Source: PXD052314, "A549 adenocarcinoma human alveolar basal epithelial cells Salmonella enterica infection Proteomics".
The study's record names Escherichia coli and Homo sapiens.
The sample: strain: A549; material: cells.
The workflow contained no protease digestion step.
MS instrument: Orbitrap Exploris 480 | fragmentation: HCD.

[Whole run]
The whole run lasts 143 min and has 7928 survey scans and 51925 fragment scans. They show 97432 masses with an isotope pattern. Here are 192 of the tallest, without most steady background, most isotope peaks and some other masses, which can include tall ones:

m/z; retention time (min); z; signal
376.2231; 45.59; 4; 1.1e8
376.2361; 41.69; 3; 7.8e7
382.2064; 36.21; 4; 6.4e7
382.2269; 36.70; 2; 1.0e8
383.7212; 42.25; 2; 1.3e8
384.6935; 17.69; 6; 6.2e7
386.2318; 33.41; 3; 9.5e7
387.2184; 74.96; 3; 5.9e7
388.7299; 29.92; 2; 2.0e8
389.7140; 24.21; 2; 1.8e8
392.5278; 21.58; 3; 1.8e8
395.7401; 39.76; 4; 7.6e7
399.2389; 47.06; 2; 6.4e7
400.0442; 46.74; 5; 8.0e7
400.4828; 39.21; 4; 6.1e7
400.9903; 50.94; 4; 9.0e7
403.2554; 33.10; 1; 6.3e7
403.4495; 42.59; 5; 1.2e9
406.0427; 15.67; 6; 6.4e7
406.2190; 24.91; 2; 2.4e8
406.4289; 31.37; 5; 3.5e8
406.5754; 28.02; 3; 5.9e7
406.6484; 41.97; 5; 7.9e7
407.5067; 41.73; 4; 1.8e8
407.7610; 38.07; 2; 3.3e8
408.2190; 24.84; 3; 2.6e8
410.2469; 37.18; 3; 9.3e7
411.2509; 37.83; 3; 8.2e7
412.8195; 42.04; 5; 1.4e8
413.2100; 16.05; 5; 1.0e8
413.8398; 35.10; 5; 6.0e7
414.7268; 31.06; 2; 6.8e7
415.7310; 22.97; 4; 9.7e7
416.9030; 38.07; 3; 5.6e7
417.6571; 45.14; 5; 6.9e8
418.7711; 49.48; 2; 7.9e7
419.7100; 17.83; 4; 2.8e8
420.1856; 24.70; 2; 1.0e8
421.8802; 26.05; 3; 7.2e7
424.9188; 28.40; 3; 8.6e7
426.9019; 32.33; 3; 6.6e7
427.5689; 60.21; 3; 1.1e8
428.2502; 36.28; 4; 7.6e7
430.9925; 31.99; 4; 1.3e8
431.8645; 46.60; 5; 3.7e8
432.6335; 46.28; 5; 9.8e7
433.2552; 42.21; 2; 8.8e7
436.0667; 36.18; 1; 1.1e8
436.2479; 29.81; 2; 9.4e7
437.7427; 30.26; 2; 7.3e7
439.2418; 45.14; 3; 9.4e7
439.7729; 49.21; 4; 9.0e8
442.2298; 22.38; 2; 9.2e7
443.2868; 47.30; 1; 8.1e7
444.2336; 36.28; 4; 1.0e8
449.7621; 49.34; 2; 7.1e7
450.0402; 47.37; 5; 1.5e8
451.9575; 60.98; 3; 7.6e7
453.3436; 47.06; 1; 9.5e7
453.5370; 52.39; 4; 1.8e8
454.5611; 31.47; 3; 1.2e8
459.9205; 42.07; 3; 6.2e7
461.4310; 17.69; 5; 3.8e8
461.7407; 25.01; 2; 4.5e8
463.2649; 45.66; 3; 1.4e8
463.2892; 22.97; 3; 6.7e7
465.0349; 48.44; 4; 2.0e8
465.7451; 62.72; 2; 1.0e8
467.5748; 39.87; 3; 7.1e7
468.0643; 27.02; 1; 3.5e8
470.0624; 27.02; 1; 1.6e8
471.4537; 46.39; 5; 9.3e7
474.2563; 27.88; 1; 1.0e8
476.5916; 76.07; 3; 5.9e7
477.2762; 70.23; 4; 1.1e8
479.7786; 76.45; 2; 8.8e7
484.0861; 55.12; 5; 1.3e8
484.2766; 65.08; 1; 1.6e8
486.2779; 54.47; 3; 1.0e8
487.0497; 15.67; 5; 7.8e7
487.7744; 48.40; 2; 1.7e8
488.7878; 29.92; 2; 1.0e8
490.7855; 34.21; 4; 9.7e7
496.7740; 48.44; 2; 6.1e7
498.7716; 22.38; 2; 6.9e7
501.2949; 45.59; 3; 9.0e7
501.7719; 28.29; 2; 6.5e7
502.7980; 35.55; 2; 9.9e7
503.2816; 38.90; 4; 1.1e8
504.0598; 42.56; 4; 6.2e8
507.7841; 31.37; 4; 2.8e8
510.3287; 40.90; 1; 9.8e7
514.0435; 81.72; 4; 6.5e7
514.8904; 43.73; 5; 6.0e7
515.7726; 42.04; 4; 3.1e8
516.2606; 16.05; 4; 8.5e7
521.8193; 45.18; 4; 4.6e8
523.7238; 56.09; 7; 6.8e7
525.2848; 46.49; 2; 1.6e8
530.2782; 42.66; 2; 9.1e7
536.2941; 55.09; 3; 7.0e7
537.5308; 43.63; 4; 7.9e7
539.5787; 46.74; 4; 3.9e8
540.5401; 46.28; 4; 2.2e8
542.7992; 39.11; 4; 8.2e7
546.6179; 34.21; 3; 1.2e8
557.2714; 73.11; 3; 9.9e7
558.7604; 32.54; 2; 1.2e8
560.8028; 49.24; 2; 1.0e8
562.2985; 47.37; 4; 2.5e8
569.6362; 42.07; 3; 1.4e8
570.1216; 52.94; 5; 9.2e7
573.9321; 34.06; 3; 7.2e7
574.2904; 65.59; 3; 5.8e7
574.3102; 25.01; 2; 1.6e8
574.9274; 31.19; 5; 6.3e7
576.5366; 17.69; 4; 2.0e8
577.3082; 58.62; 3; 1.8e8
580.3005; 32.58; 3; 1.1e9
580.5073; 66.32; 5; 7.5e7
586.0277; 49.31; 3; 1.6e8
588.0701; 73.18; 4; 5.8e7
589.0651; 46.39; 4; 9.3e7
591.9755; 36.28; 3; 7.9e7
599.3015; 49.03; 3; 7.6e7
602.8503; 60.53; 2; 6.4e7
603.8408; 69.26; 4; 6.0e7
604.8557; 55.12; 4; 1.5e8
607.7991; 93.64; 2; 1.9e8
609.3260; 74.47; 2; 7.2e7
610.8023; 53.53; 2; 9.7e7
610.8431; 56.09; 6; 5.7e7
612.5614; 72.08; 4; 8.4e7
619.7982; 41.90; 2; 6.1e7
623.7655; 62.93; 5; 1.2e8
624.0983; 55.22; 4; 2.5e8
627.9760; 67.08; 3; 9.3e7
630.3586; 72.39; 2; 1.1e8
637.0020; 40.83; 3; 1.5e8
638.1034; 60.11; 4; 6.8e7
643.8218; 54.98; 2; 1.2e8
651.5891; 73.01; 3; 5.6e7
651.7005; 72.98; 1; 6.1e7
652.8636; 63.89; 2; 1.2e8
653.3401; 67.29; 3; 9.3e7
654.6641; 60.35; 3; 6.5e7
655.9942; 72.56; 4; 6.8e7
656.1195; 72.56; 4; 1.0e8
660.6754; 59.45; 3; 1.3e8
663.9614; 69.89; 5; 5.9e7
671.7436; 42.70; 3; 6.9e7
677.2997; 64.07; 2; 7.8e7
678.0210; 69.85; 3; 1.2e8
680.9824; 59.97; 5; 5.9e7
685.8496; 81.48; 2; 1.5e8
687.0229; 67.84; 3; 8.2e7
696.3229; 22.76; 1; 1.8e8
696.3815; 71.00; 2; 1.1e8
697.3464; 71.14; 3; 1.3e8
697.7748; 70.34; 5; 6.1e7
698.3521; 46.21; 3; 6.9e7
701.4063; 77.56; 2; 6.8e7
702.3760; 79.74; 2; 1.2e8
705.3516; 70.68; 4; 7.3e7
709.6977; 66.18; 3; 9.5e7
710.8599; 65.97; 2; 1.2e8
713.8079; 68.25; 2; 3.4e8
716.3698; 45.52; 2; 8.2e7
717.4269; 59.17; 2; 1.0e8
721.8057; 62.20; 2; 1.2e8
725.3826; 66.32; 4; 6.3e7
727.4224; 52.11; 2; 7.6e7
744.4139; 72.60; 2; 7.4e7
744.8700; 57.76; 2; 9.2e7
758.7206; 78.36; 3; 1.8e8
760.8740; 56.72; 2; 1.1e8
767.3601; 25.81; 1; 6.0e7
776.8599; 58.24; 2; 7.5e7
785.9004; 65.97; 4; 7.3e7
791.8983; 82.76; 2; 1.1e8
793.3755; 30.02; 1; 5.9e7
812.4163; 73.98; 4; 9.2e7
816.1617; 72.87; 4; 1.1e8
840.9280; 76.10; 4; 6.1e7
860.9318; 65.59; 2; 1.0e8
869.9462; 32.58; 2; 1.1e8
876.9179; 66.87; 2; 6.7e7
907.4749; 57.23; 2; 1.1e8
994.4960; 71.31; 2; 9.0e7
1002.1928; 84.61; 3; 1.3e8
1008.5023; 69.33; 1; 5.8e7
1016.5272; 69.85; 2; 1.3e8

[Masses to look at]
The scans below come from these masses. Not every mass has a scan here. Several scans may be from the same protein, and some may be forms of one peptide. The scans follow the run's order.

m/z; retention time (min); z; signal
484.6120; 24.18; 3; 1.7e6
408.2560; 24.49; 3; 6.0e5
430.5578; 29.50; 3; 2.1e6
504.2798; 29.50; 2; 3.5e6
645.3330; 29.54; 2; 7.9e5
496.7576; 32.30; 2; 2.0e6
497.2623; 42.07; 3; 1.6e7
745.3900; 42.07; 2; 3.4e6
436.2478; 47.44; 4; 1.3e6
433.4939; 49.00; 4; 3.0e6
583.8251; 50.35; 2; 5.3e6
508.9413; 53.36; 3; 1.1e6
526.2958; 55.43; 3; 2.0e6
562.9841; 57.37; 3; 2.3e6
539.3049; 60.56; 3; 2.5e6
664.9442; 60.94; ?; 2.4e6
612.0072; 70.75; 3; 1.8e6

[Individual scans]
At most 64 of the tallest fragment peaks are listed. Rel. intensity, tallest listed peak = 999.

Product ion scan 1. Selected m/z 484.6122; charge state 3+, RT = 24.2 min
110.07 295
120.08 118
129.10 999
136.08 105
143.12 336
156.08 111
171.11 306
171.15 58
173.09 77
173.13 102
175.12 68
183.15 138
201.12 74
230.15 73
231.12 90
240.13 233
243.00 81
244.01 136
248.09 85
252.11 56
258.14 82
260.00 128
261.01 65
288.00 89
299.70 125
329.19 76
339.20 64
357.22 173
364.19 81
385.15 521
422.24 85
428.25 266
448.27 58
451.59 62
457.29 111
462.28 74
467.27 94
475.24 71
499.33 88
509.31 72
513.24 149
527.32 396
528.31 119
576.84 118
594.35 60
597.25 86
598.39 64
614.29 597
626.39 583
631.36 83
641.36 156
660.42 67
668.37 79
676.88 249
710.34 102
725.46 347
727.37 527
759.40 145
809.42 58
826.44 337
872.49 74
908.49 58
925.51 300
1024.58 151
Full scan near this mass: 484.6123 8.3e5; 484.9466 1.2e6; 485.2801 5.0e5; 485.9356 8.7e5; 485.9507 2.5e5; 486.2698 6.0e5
Candidate peptides:
1. VAEKVVVITKHND, confident
Peak labels: immonium H = 110.07; a2 = 143.12; b2 = 171.11; internal TK = 230.15; internal EK-18 = 240.13; y2 = 248.09; internal HN = 252.11; internal EK = 258.14; y6^2 = 364.19; y3 = 385.15; b4 = 428.25; y12^3 = 451.59; a5 = 499.33; b5-18 = 509.31; b5 = 527.32; y10^2 = 576.84; a6 = 598.39; y5 = 614.29; b6 = 626.39; y11^2 = 641.36; y12-17^2 = 668.37; y12^2 = 676.88; y6-17 = 710.34; b7 = 725.46; y6 = 727.37; y7-17 = 809.42; y7 = 826.44; y8-17 = 908.49; y8 = 925.51; y9 = 1024.58

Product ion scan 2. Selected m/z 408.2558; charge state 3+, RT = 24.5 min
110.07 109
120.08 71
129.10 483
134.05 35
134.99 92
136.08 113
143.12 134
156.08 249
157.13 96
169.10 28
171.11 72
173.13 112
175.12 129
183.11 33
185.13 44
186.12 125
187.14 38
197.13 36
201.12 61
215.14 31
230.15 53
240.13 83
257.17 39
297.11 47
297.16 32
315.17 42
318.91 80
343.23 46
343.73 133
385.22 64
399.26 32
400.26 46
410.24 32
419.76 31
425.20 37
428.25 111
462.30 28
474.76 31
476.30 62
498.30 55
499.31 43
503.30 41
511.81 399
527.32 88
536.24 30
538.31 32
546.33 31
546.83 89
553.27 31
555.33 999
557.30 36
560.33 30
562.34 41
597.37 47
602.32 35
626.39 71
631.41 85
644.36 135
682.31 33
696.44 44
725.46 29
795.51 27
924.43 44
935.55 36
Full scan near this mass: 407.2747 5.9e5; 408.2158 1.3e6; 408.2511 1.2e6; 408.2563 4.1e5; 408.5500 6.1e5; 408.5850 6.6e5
Compared with scan 1, this peptide measures about 229.07 Da lighter. The peaks in common include that scan's b2, b4, b5, b6 and b7. Shifted by that mass: scan 1's y3 to 156.08 (y1 here), y5 to 385.22 (y3 here), y6 to 498.30 (y4 here), y7 to 597.37 (y5 here), y8 to 696.44 (y6 here).
Candidate peptides:
1. VAEKVVVITKH, confident
Peak labels: immonium H = 110.07; a2 = 143.12; y1 = 156.08; b2 = 171.11; y3 = 385.22; b4-18 = 410.24; b4 = 428.25; y8^2 = 462.30; y4 = 498.30; b5 = 527.32; y10^2 = 562.34; y5 = 597.37; b6 = 626.39; y6 = 696.44; b7 = 725.46; y7 = 795.51

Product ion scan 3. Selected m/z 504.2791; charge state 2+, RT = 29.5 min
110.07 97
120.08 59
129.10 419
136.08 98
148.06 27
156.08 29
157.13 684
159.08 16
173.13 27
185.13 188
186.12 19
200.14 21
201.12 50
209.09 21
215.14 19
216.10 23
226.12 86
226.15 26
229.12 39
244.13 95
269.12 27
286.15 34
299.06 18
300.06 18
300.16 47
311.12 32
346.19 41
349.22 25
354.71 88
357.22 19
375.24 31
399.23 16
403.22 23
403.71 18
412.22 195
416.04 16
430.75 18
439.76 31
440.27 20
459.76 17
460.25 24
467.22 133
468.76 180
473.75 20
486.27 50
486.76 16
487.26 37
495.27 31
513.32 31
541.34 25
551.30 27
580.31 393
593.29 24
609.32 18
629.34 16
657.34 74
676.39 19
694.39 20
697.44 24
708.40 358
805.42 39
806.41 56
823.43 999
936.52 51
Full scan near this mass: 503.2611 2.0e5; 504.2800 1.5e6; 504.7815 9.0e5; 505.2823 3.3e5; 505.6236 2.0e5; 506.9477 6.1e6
Candidate peptides:
1. ALDKIRYE, confident
Peak labels: immonium Y = 136.08; y1 = 148.06; a2 = 157.13; b2 = 185.13; internal LD-28 = 201.12; internal LD = 229.12; internal DK = 244.13; b3 = 300.16; y2 = 311.12; y5-17^2 = 346.19; b6^2 = 349.22; y5^2 = 354.71; y6-18^2 = 403.22; y6-17^2 = 403.71; y6^2 = 412.22; b7^2 = 430.75; y7-18^2 = 459.76; y3 = 467.22; y7^2 = 468.76; precursor-18^2 = 495.27; internal DKIR = 513.32; b5 = 541.34; y4 = 580.31; b6 = 697.44; y5 = 708.40; y6-18 = 805.42; y6-17 = 806.41; y6 = 823.43; y7 = 936.52

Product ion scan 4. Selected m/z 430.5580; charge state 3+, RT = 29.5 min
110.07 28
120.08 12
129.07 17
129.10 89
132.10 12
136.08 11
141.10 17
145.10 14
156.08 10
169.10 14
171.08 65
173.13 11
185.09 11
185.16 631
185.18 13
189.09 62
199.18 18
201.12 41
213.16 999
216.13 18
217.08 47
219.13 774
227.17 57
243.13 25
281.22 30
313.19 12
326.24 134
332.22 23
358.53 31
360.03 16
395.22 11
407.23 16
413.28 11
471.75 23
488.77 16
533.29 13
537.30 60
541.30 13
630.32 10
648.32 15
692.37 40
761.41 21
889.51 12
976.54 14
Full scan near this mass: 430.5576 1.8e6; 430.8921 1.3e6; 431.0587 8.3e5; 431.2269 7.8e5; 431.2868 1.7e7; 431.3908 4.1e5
Candidate peptides:
1. TDPSKLDSGKEL, fairly confident
Peak labels: y1 = 132.10; a2 = 189.09; b2 = 217.08; y2-18 = 243.13; y10^3 = 358.53; y9^2 = 488.77; y5 = 533.29; y10^2 = 537.30; y6-18 = 630.32; y6 = 648.32; y7 = 761.41; y8 = 889.51; y9 = 976.54

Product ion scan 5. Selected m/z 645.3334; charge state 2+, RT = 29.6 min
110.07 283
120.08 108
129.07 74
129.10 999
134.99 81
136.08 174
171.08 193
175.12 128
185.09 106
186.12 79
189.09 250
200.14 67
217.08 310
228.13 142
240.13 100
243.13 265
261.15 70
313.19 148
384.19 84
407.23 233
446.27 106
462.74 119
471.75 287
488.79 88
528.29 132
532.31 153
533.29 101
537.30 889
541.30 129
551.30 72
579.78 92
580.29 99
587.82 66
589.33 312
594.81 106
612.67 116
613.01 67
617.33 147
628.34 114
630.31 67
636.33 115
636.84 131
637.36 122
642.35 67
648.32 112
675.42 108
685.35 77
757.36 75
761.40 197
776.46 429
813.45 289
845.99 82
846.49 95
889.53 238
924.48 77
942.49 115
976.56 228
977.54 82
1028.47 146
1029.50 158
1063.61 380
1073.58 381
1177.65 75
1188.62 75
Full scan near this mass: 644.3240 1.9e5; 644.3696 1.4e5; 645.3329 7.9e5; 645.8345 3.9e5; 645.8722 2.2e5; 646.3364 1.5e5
The same neutral mass as scan 4, at another charge and at about the same time. The peaks in common include scan 4's b2, y5, y6, y7 and y10^2.
Candidate peptides:
1. TDPSKLDSGKEL, confident
Peak labels: a2 = 189.09; b2 = 217.08; y2-18 = 243.13; y2 = 261.15; internal PSK = 313.19; y4 = 446.27; y10-18^2 = 528.29; y5 = 533.29; y10^2 = 537.30; internal PSKLD = 541.30; b11^2 = 579.78; y11^2 = 594.81; y6-18 = 630.31; precursor-18^2 = 636.33; precursor-18^2 M+1 = 636.84; b6 = 642.35; y6 = 648.32; b7 = 757.36; y7 = 761.40; y10 = 1073.58; y11 = 1188.62

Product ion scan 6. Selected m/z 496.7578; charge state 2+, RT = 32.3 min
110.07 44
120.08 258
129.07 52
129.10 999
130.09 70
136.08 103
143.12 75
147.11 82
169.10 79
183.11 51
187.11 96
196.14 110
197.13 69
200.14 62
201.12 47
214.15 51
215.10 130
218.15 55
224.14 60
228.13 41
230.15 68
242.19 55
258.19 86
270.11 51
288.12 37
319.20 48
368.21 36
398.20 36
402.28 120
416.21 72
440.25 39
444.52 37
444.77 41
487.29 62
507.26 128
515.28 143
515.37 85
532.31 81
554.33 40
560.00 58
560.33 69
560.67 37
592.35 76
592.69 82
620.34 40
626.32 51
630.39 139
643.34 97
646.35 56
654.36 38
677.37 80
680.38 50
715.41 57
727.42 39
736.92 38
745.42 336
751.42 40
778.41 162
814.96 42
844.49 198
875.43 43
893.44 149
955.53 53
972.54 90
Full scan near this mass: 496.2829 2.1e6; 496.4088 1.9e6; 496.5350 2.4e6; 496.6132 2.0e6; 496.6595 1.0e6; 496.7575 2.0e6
Candidate peptides:
1. VDTGIGMTKA, confident
Peak labels: a2 = 187.11; y2-18 = 200.14; y2-17 = 201.12; b2 = 215.10; y2 = 218.15; y3 = 319.20; y5 = 507.26; y6 = 620.34; y7 = 677.37; y8 = 778.41; y9-18 = 875.43; y9 = 893.44

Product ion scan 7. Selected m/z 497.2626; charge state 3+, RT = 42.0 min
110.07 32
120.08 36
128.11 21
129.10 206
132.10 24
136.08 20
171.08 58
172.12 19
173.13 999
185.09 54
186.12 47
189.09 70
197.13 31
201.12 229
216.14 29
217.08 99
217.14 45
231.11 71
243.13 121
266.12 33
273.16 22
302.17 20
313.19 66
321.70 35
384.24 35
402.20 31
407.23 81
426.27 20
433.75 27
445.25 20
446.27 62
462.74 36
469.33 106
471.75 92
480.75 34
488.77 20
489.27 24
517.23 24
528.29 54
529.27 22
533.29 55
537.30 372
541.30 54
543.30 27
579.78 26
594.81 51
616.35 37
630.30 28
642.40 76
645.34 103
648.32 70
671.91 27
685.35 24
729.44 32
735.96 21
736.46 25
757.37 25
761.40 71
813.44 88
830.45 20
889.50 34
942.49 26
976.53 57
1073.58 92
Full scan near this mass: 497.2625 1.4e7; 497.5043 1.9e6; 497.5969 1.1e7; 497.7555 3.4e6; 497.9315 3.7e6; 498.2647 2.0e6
Against scan 5, the neutral mass is about 200.11 Da heavier. Recurring here: scan 5's y5, y6, y7, y10, y10^2 and y11^2.
Candidate peptides:
1. SLTDPSKLDSGKEL, confident
Peak labels: y1 = 132.10; a2 = 173.13; internal PS = 185.09; internal GK = 186.12; internal TD-28 = 189.09; b2 = 201.12; internal SK = 216.14; internal TD = 217.08; y2-18 = 243.13; internal SGK = 273.16; b3 = 302.17; internal PSK = 313.19; internal SGKE = 402.20; internal PSKL = 426.27; y8^2 = 445.25; y9^2 = 488.77; y9^2 M+1 = 489.27; y10-18^2 = 528.29; y5 = 533.29; y10^2 = 537.30; internal PSKLD = 541.30; y11^2 = 594.81; y6-18 = 630.30; y12^2 = 645.34; y6 = 648.32; y7 = 761.40; y8 = 889.50; y9 = 976.53; y10 = 1073.58

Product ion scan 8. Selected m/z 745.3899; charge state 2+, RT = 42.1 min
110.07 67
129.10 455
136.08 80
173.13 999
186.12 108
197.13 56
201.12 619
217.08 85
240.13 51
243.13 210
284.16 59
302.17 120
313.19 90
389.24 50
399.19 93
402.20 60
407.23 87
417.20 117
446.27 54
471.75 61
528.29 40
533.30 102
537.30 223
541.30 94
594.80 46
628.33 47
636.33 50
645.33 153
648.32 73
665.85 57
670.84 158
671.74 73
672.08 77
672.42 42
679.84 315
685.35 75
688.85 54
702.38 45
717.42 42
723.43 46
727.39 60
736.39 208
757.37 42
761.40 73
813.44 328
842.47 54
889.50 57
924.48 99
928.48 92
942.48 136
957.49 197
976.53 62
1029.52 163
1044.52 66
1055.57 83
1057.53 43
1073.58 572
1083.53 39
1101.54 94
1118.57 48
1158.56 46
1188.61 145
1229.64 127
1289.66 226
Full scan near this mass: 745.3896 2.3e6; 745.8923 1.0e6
The same neutral mass as scan 7, at another charge and at about the same time. Recurring here: that scan's y6, y7, y8, y9, y10, y10^2, y11^2 and y12^2.
Candidate peptides:
1. SLTDPSKLDSGKEL, confident
Peak labels: a2 = 173.13; internal GK = 186.12; b2 = 201.12; internal TD = 217.08; y2-18 = 243.13; b3-18 = 284.16; b3 = 302.17; internal PSK = 313.19; y3 = 389.24; b4-18 = 399.19; internal SGKE = 402.20; b4 = 417.20; y4 = 446.27; y10-18^2 = 528.29; y5 = 533.30; y10^2 = 537.30; internal PSKLD = 541.30; y11^2 = 594.80; internal PSKLDS = 628.33; y12-18^2 = 636.33; y12^2 = 645.33; y6 = 648.32; b13-18^2 = 670.84; b13^2 = 679.84; precursor-18^2 = 736.39; y7 = 761.40; b8 = 842.47; y8 = 889.50; b9 = 957.49; y9 = 976.53; b10 = 1044.52; y10-18 = 1055.57; y10 = 1073.58; b11-18 = 1083.53; b11 = 1101.54; y11 = 1188.61; b12 = 1229.64; y12 = 1289.66

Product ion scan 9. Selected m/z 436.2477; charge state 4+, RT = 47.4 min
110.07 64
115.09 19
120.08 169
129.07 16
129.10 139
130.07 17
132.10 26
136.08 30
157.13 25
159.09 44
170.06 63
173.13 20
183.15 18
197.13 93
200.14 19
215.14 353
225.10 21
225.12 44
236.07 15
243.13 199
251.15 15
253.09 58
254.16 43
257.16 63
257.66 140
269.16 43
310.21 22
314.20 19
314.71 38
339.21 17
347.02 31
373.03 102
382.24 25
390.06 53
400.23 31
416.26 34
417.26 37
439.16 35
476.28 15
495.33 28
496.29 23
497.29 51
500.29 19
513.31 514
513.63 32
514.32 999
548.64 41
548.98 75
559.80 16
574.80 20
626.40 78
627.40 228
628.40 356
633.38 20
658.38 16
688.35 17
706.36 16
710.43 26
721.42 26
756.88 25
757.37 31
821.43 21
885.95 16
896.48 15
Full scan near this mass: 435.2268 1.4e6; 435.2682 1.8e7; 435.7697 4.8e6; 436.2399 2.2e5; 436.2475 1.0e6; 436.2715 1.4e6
Candidate peptides:
1. DHGEPIGRGTKVILHL, fairly confident
Peak labels: immonium H = 110.07; y1 = 132.10; a2 = 225.10; y2-18 = 251.15; b2 = 253.09; y2 = 269.16; y3 = 382.24; b4 = 439.16; y4 = 495.33; y14^3 = 497.29; b11^2 = 574.80

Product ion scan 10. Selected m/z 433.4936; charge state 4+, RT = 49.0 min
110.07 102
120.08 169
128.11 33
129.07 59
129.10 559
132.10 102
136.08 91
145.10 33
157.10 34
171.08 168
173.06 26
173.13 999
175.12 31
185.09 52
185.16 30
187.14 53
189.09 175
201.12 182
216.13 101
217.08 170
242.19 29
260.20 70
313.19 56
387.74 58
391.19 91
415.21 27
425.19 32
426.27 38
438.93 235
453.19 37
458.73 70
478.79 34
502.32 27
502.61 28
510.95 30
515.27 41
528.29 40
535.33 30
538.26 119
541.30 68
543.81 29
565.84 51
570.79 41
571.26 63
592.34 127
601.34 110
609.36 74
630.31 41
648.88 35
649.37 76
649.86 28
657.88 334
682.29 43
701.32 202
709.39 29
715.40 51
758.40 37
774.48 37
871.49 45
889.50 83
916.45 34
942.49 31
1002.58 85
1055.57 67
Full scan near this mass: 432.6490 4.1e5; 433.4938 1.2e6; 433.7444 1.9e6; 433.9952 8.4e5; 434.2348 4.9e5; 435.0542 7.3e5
Compared with scan 7, this peptide measures about 241.18 Da heavier. The peaks in common include scan 7's b2 and y1. Shifted by that mass, divided by the ion's charge: scan 7's y5 to 774.48 (y7 here), y6 to 889.50 (y8 here), y7 to 1002.58 (y9 here), y8^2 to 565.84 (y10^2 here), y9^2 to 609.36 (y11^2 here).
Candidate peptides:
1. SLTDPSKLDSGKELKI, confident
Peak labels: y1 = 132.10; internal PS-28 = 157.10; a2 = 173.13; internal PS = 185.09; y3^2 = 187.14; internal TD-28 = 189.09; b2 = 201.12; internal SK = 216.13; internal TD = 217.08; y2-18 = 242.19; y2 = 260.20; internal PSK = 313.19; y7^2 = 387.74; internal PSKL = 426.27; y12^3 = 438.93; y14^3 = 510.95; internal PSKLD = 541.30; y10^2 = 565.84; y11^2 = 609.36; y12-18^2 = 648.88; y12-17^2 = 649.37; y12^2 = 657.88; y13^2 = 715.40; y7 = 774.48; y8-18 = 871.49; y8 = 889.50; y9 = 1002.58
Probable second peptide in the scan: EGFHTQISKYFSER (4+, m/z 432.96): y1 = 175.12; y3 = 391.19; y4 = 538.26; y5 = 701.32; y7 = 916.45

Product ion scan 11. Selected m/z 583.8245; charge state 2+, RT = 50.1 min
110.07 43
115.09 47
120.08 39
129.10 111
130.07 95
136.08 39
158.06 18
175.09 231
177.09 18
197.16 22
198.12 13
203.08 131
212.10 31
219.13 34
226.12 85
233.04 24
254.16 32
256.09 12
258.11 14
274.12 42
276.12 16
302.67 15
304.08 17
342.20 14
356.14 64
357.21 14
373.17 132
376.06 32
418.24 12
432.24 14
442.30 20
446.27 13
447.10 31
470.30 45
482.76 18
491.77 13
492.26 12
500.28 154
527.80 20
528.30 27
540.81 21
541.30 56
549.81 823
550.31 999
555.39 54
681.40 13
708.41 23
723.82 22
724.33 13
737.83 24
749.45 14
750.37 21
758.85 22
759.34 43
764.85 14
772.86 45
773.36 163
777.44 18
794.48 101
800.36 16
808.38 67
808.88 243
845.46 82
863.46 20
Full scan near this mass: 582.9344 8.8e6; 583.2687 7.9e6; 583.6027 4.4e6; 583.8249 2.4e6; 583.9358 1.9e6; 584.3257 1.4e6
Candidate peptides:
1. KIDIIPNPQE, fairly confident
Peak labels: y2-18 = 258.11; y2 = 276.12; y3-17 = 356.14; b3 = 357.21; y3 = 373.17; a4 = 442.30; b8^2 = 446.27; b4 = 470.30; b7-17 = 777.44; b7 = 794.48

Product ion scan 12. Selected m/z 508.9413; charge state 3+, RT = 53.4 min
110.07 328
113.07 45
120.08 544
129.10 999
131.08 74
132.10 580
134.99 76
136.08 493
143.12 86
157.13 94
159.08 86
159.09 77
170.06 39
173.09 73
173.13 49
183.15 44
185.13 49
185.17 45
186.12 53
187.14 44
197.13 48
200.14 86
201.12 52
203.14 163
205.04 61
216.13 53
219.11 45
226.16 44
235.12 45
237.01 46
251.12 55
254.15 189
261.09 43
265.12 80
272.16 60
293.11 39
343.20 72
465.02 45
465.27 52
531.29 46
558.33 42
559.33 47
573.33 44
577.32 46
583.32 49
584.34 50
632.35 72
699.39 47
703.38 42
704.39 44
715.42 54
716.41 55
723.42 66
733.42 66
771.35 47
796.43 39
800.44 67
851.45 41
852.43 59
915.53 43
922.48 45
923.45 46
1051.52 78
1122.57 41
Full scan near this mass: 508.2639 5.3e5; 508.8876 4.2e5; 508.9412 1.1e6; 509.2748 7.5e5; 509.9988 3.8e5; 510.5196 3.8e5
Candidate peptides:
1. GTIAKSGTKAFMEAL, confident
Peak labels: immonium F = 120.08; a2 = 131.08; y1 = 132.10; b2 = 159.08; y2-18 = 185.13; y2 = 203.14; b3-18 = 254.15; b3 = 272.16; b4 = 343.20; b6 = 558.33; b10 = 915.53

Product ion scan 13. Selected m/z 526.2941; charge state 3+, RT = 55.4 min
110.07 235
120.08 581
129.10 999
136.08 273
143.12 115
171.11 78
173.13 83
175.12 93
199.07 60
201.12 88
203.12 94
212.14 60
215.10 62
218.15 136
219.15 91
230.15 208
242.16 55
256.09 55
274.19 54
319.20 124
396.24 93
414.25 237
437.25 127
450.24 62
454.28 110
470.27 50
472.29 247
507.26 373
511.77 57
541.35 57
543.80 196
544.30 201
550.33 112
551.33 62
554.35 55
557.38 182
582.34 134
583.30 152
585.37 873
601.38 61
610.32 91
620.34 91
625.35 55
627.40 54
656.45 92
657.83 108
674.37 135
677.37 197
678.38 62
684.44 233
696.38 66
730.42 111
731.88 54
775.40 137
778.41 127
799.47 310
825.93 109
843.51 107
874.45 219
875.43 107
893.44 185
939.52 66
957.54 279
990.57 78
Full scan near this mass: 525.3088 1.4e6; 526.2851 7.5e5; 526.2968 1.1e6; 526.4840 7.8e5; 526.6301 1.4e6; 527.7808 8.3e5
Candidate peptides:
1. RTLTIVDTGIGMTKA, tentative
2. RTLTLVDTGIGMTKA, tentative
The I/L forms fit the peaks equally well.
Peak labels, taking the likeliest candidate: y2-17 = 201.12; y2 = 218.15; y3 = 319.20; y4 = 450.24; b4-18 = 454.28; b9-18^2 = 470.27; b4 = 472.29; y5 = 507.26; y11-18^2 = 544.30; a5 = 557.38; b5 = 585.37; y6 = 620.34; y7 = 677.37; b6 = 684.44; y8 = 778.41; b7 = 799.47; y9-18 = 875.43; y9 = 893.44; b9-18 = 939.52; b9 = 957.54

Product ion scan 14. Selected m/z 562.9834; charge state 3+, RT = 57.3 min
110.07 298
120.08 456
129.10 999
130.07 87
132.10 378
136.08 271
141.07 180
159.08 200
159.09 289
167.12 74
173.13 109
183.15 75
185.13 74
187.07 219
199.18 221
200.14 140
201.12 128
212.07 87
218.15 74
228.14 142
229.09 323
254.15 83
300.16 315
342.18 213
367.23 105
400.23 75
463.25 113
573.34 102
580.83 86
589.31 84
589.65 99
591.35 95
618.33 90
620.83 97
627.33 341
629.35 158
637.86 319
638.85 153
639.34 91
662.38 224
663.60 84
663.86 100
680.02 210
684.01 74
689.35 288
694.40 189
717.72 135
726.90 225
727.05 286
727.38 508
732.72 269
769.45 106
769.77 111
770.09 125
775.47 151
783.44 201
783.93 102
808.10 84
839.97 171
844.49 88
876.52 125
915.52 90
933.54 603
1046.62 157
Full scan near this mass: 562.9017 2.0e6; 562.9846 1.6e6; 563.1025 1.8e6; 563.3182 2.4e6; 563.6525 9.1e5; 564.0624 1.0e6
Candidate peptides:
1. ADLINNLGTIAKSGTKA, confident
Peak labels: a2 = 159.08; b2 = 187.07; y2-18 = 200.14; y2-17 = 201.12; y2 = 218.15; b3 = 300.16; internal INN = 342.18; y5 = 463.25; y6-18 = 573.34; y12^2 = 580.83; y6 = 591.35; y13-17^2 = 629.35; y13^2 = 637.86; y7 = 662.38; y14^2 = 694.40; b15-17^2 = 726.90; y8 = 775.47; y9 = 876.52; y10-18 = 915.52; y10 = 933.54; y11 = 1046.62

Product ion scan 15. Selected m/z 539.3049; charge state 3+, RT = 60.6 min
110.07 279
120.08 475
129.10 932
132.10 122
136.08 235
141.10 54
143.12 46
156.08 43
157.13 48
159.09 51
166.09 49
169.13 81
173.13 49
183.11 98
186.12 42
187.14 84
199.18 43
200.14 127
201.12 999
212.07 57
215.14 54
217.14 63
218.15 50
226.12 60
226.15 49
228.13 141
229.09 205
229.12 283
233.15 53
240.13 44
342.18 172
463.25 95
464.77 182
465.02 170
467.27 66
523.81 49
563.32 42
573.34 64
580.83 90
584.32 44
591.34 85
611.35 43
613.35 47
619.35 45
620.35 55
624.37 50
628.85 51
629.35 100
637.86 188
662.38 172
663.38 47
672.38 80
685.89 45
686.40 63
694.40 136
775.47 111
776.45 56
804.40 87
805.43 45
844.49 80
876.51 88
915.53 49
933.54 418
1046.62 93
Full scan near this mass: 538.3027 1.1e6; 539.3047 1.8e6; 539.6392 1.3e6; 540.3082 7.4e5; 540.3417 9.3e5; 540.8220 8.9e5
Compared with scan 14, this peptide measures about 71.04 Da lighter. Recurring here: that scan's y7, y8, y9, y10, y11, y12^2, y13^2 and y14^2. Moved by the same mass: scan 14's b3 to 229.12 (b2 here).
Candidate peptides:
1. DLINNLGTIAKSGTKA, confident
Peak labels: y2-18 = 200.14; a2 = 201.12; y2 = 218.15; b2 = 229.12; internal INN = 342.18; y5 = 463.25; y10^2 = 467.27; y11^2 = 523.81; y6-18 = 573.34; y12^2 = 580.83; y6 = 591.34; y13-18^2 = 628.85; y13-17^2 = 629.35; y13^2 = 637.86; y7 = 662.38; y14-17^2 = 685.89; y14^2 = 694.40; y8 = 775.47; y9 = 876.51; y10-18 = 915.53; y10 = 933.54; y11 = 1046.62

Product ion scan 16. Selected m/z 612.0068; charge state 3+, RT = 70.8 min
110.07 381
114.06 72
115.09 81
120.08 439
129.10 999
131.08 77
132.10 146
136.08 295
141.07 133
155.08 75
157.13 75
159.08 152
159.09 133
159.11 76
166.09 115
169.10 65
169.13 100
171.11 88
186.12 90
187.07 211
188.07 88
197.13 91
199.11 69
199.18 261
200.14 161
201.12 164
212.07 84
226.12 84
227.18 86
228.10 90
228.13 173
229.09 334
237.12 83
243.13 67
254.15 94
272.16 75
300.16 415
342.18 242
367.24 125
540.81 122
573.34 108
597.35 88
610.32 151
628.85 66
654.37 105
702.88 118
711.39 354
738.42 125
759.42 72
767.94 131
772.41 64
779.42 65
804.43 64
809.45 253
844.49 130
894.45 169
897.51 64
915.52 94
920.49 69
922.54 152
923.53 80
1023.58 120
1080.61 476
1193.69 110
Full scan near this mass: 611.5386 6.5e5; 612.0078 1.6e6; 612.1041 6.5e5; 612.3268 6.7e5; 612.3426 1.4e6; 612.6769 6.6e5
Relative to scan 14, the neutral mass is about 147.07 Da heavier. Shared peaks include that scan's b2 and b3. Moved by the same mass: that scan's y5 to 610.32 (y6 here), y6 to 738.42 (y7 here), y7 to 809.45 (y8 here), y8 to 922.54 (y9 here), y9 to 1023.58 (y10 here).
Candidate peptides:
1. ADLINNLGTIAKSGTKAF, confident
Peak labels: immonium F = 120.08; a2 = 159.08; y1 = 166.09; b2 = 187.07; y2 = 237.12; a3 = 272.16; b3 = 300.16; internal INN = 342.18; y11^2 = 540.81; y12^2 = 597.35; y6 = 610.32; y13^2 = 654.37; y14-17^2 = 702.88; y14^2 = 711.39; y7 = 738.42; y15-17^2 = 759.42; y15^2 = 767.94; y8 = 809.45; y9 = 922.54; y10 = 1023.58; y11 = 1080.61; y12 = 1193.69

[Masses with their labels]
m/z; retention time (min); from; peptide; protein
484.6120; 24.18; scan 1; VAEKVVVITKHND; HSP90AB1
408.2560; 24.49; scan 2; VAEKVVVITKH; HSP90AB1
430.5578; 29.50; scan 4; TDPSKLDSGKEL; HSP90AB1 (or a close relative)
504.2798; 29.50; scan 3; ALDKIRYE; HSP90AB1 (or a close relative)
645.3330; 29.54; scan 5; TDPSKLDSGKEL; HSP90AB1 (or a close relative)
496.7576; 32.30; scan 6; VDTGIGMTKA; HSP90AB1 (or a close relative)
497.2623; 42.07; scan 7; SLTDPSKLDSGKEL; HSP90AB1 (or a close relative)
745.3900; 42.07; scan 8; SLTDPSKLDSGKEL; HSP90AB1 (or a close relative)
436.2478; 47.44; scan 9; DHGEPIGRGTKVILHL; HSP90AB1 (or a close relative)
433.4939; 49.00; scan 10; SLTDPSKLDSGKELKI; HSP90AB1 (or a close relative)
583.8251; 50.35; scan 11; KIDIIPNPQE; HSP90AB1 (or a close relative)
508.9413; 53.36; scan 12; GTIAKSGTKAFMEAL; HSP90AB1 (or a close relative)
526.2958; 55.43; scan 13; RTLTIVDTGIGMTKA (I or L uncertain); HSP90AB1 (or a close relative)
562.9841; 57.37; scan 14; ADLINNLGTIAKSGTKA; HSP90AB1 (or a close relative)
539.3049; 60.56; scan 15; DLINNLGTIAKSGTKA; HSP90AB1 (or a close relative)
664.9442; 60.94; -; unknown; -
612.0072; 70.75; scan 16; ADLINNLGTIAKSGTKAF; HSP90AB1 (or a close relative)

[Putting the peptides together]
- Scans 1, 2, 3, 4, 5, 6, 7, 8, 9, 10, 11, 12, 13, 14, 15 and 16: 14 peptides of Heat shock protein HSP 90-beta (HSP90AB1, P08238). These scans cover residues 50-117, 139-151 and 170-185 of its 724 residues. 12 of the peptides could also come from a close relative.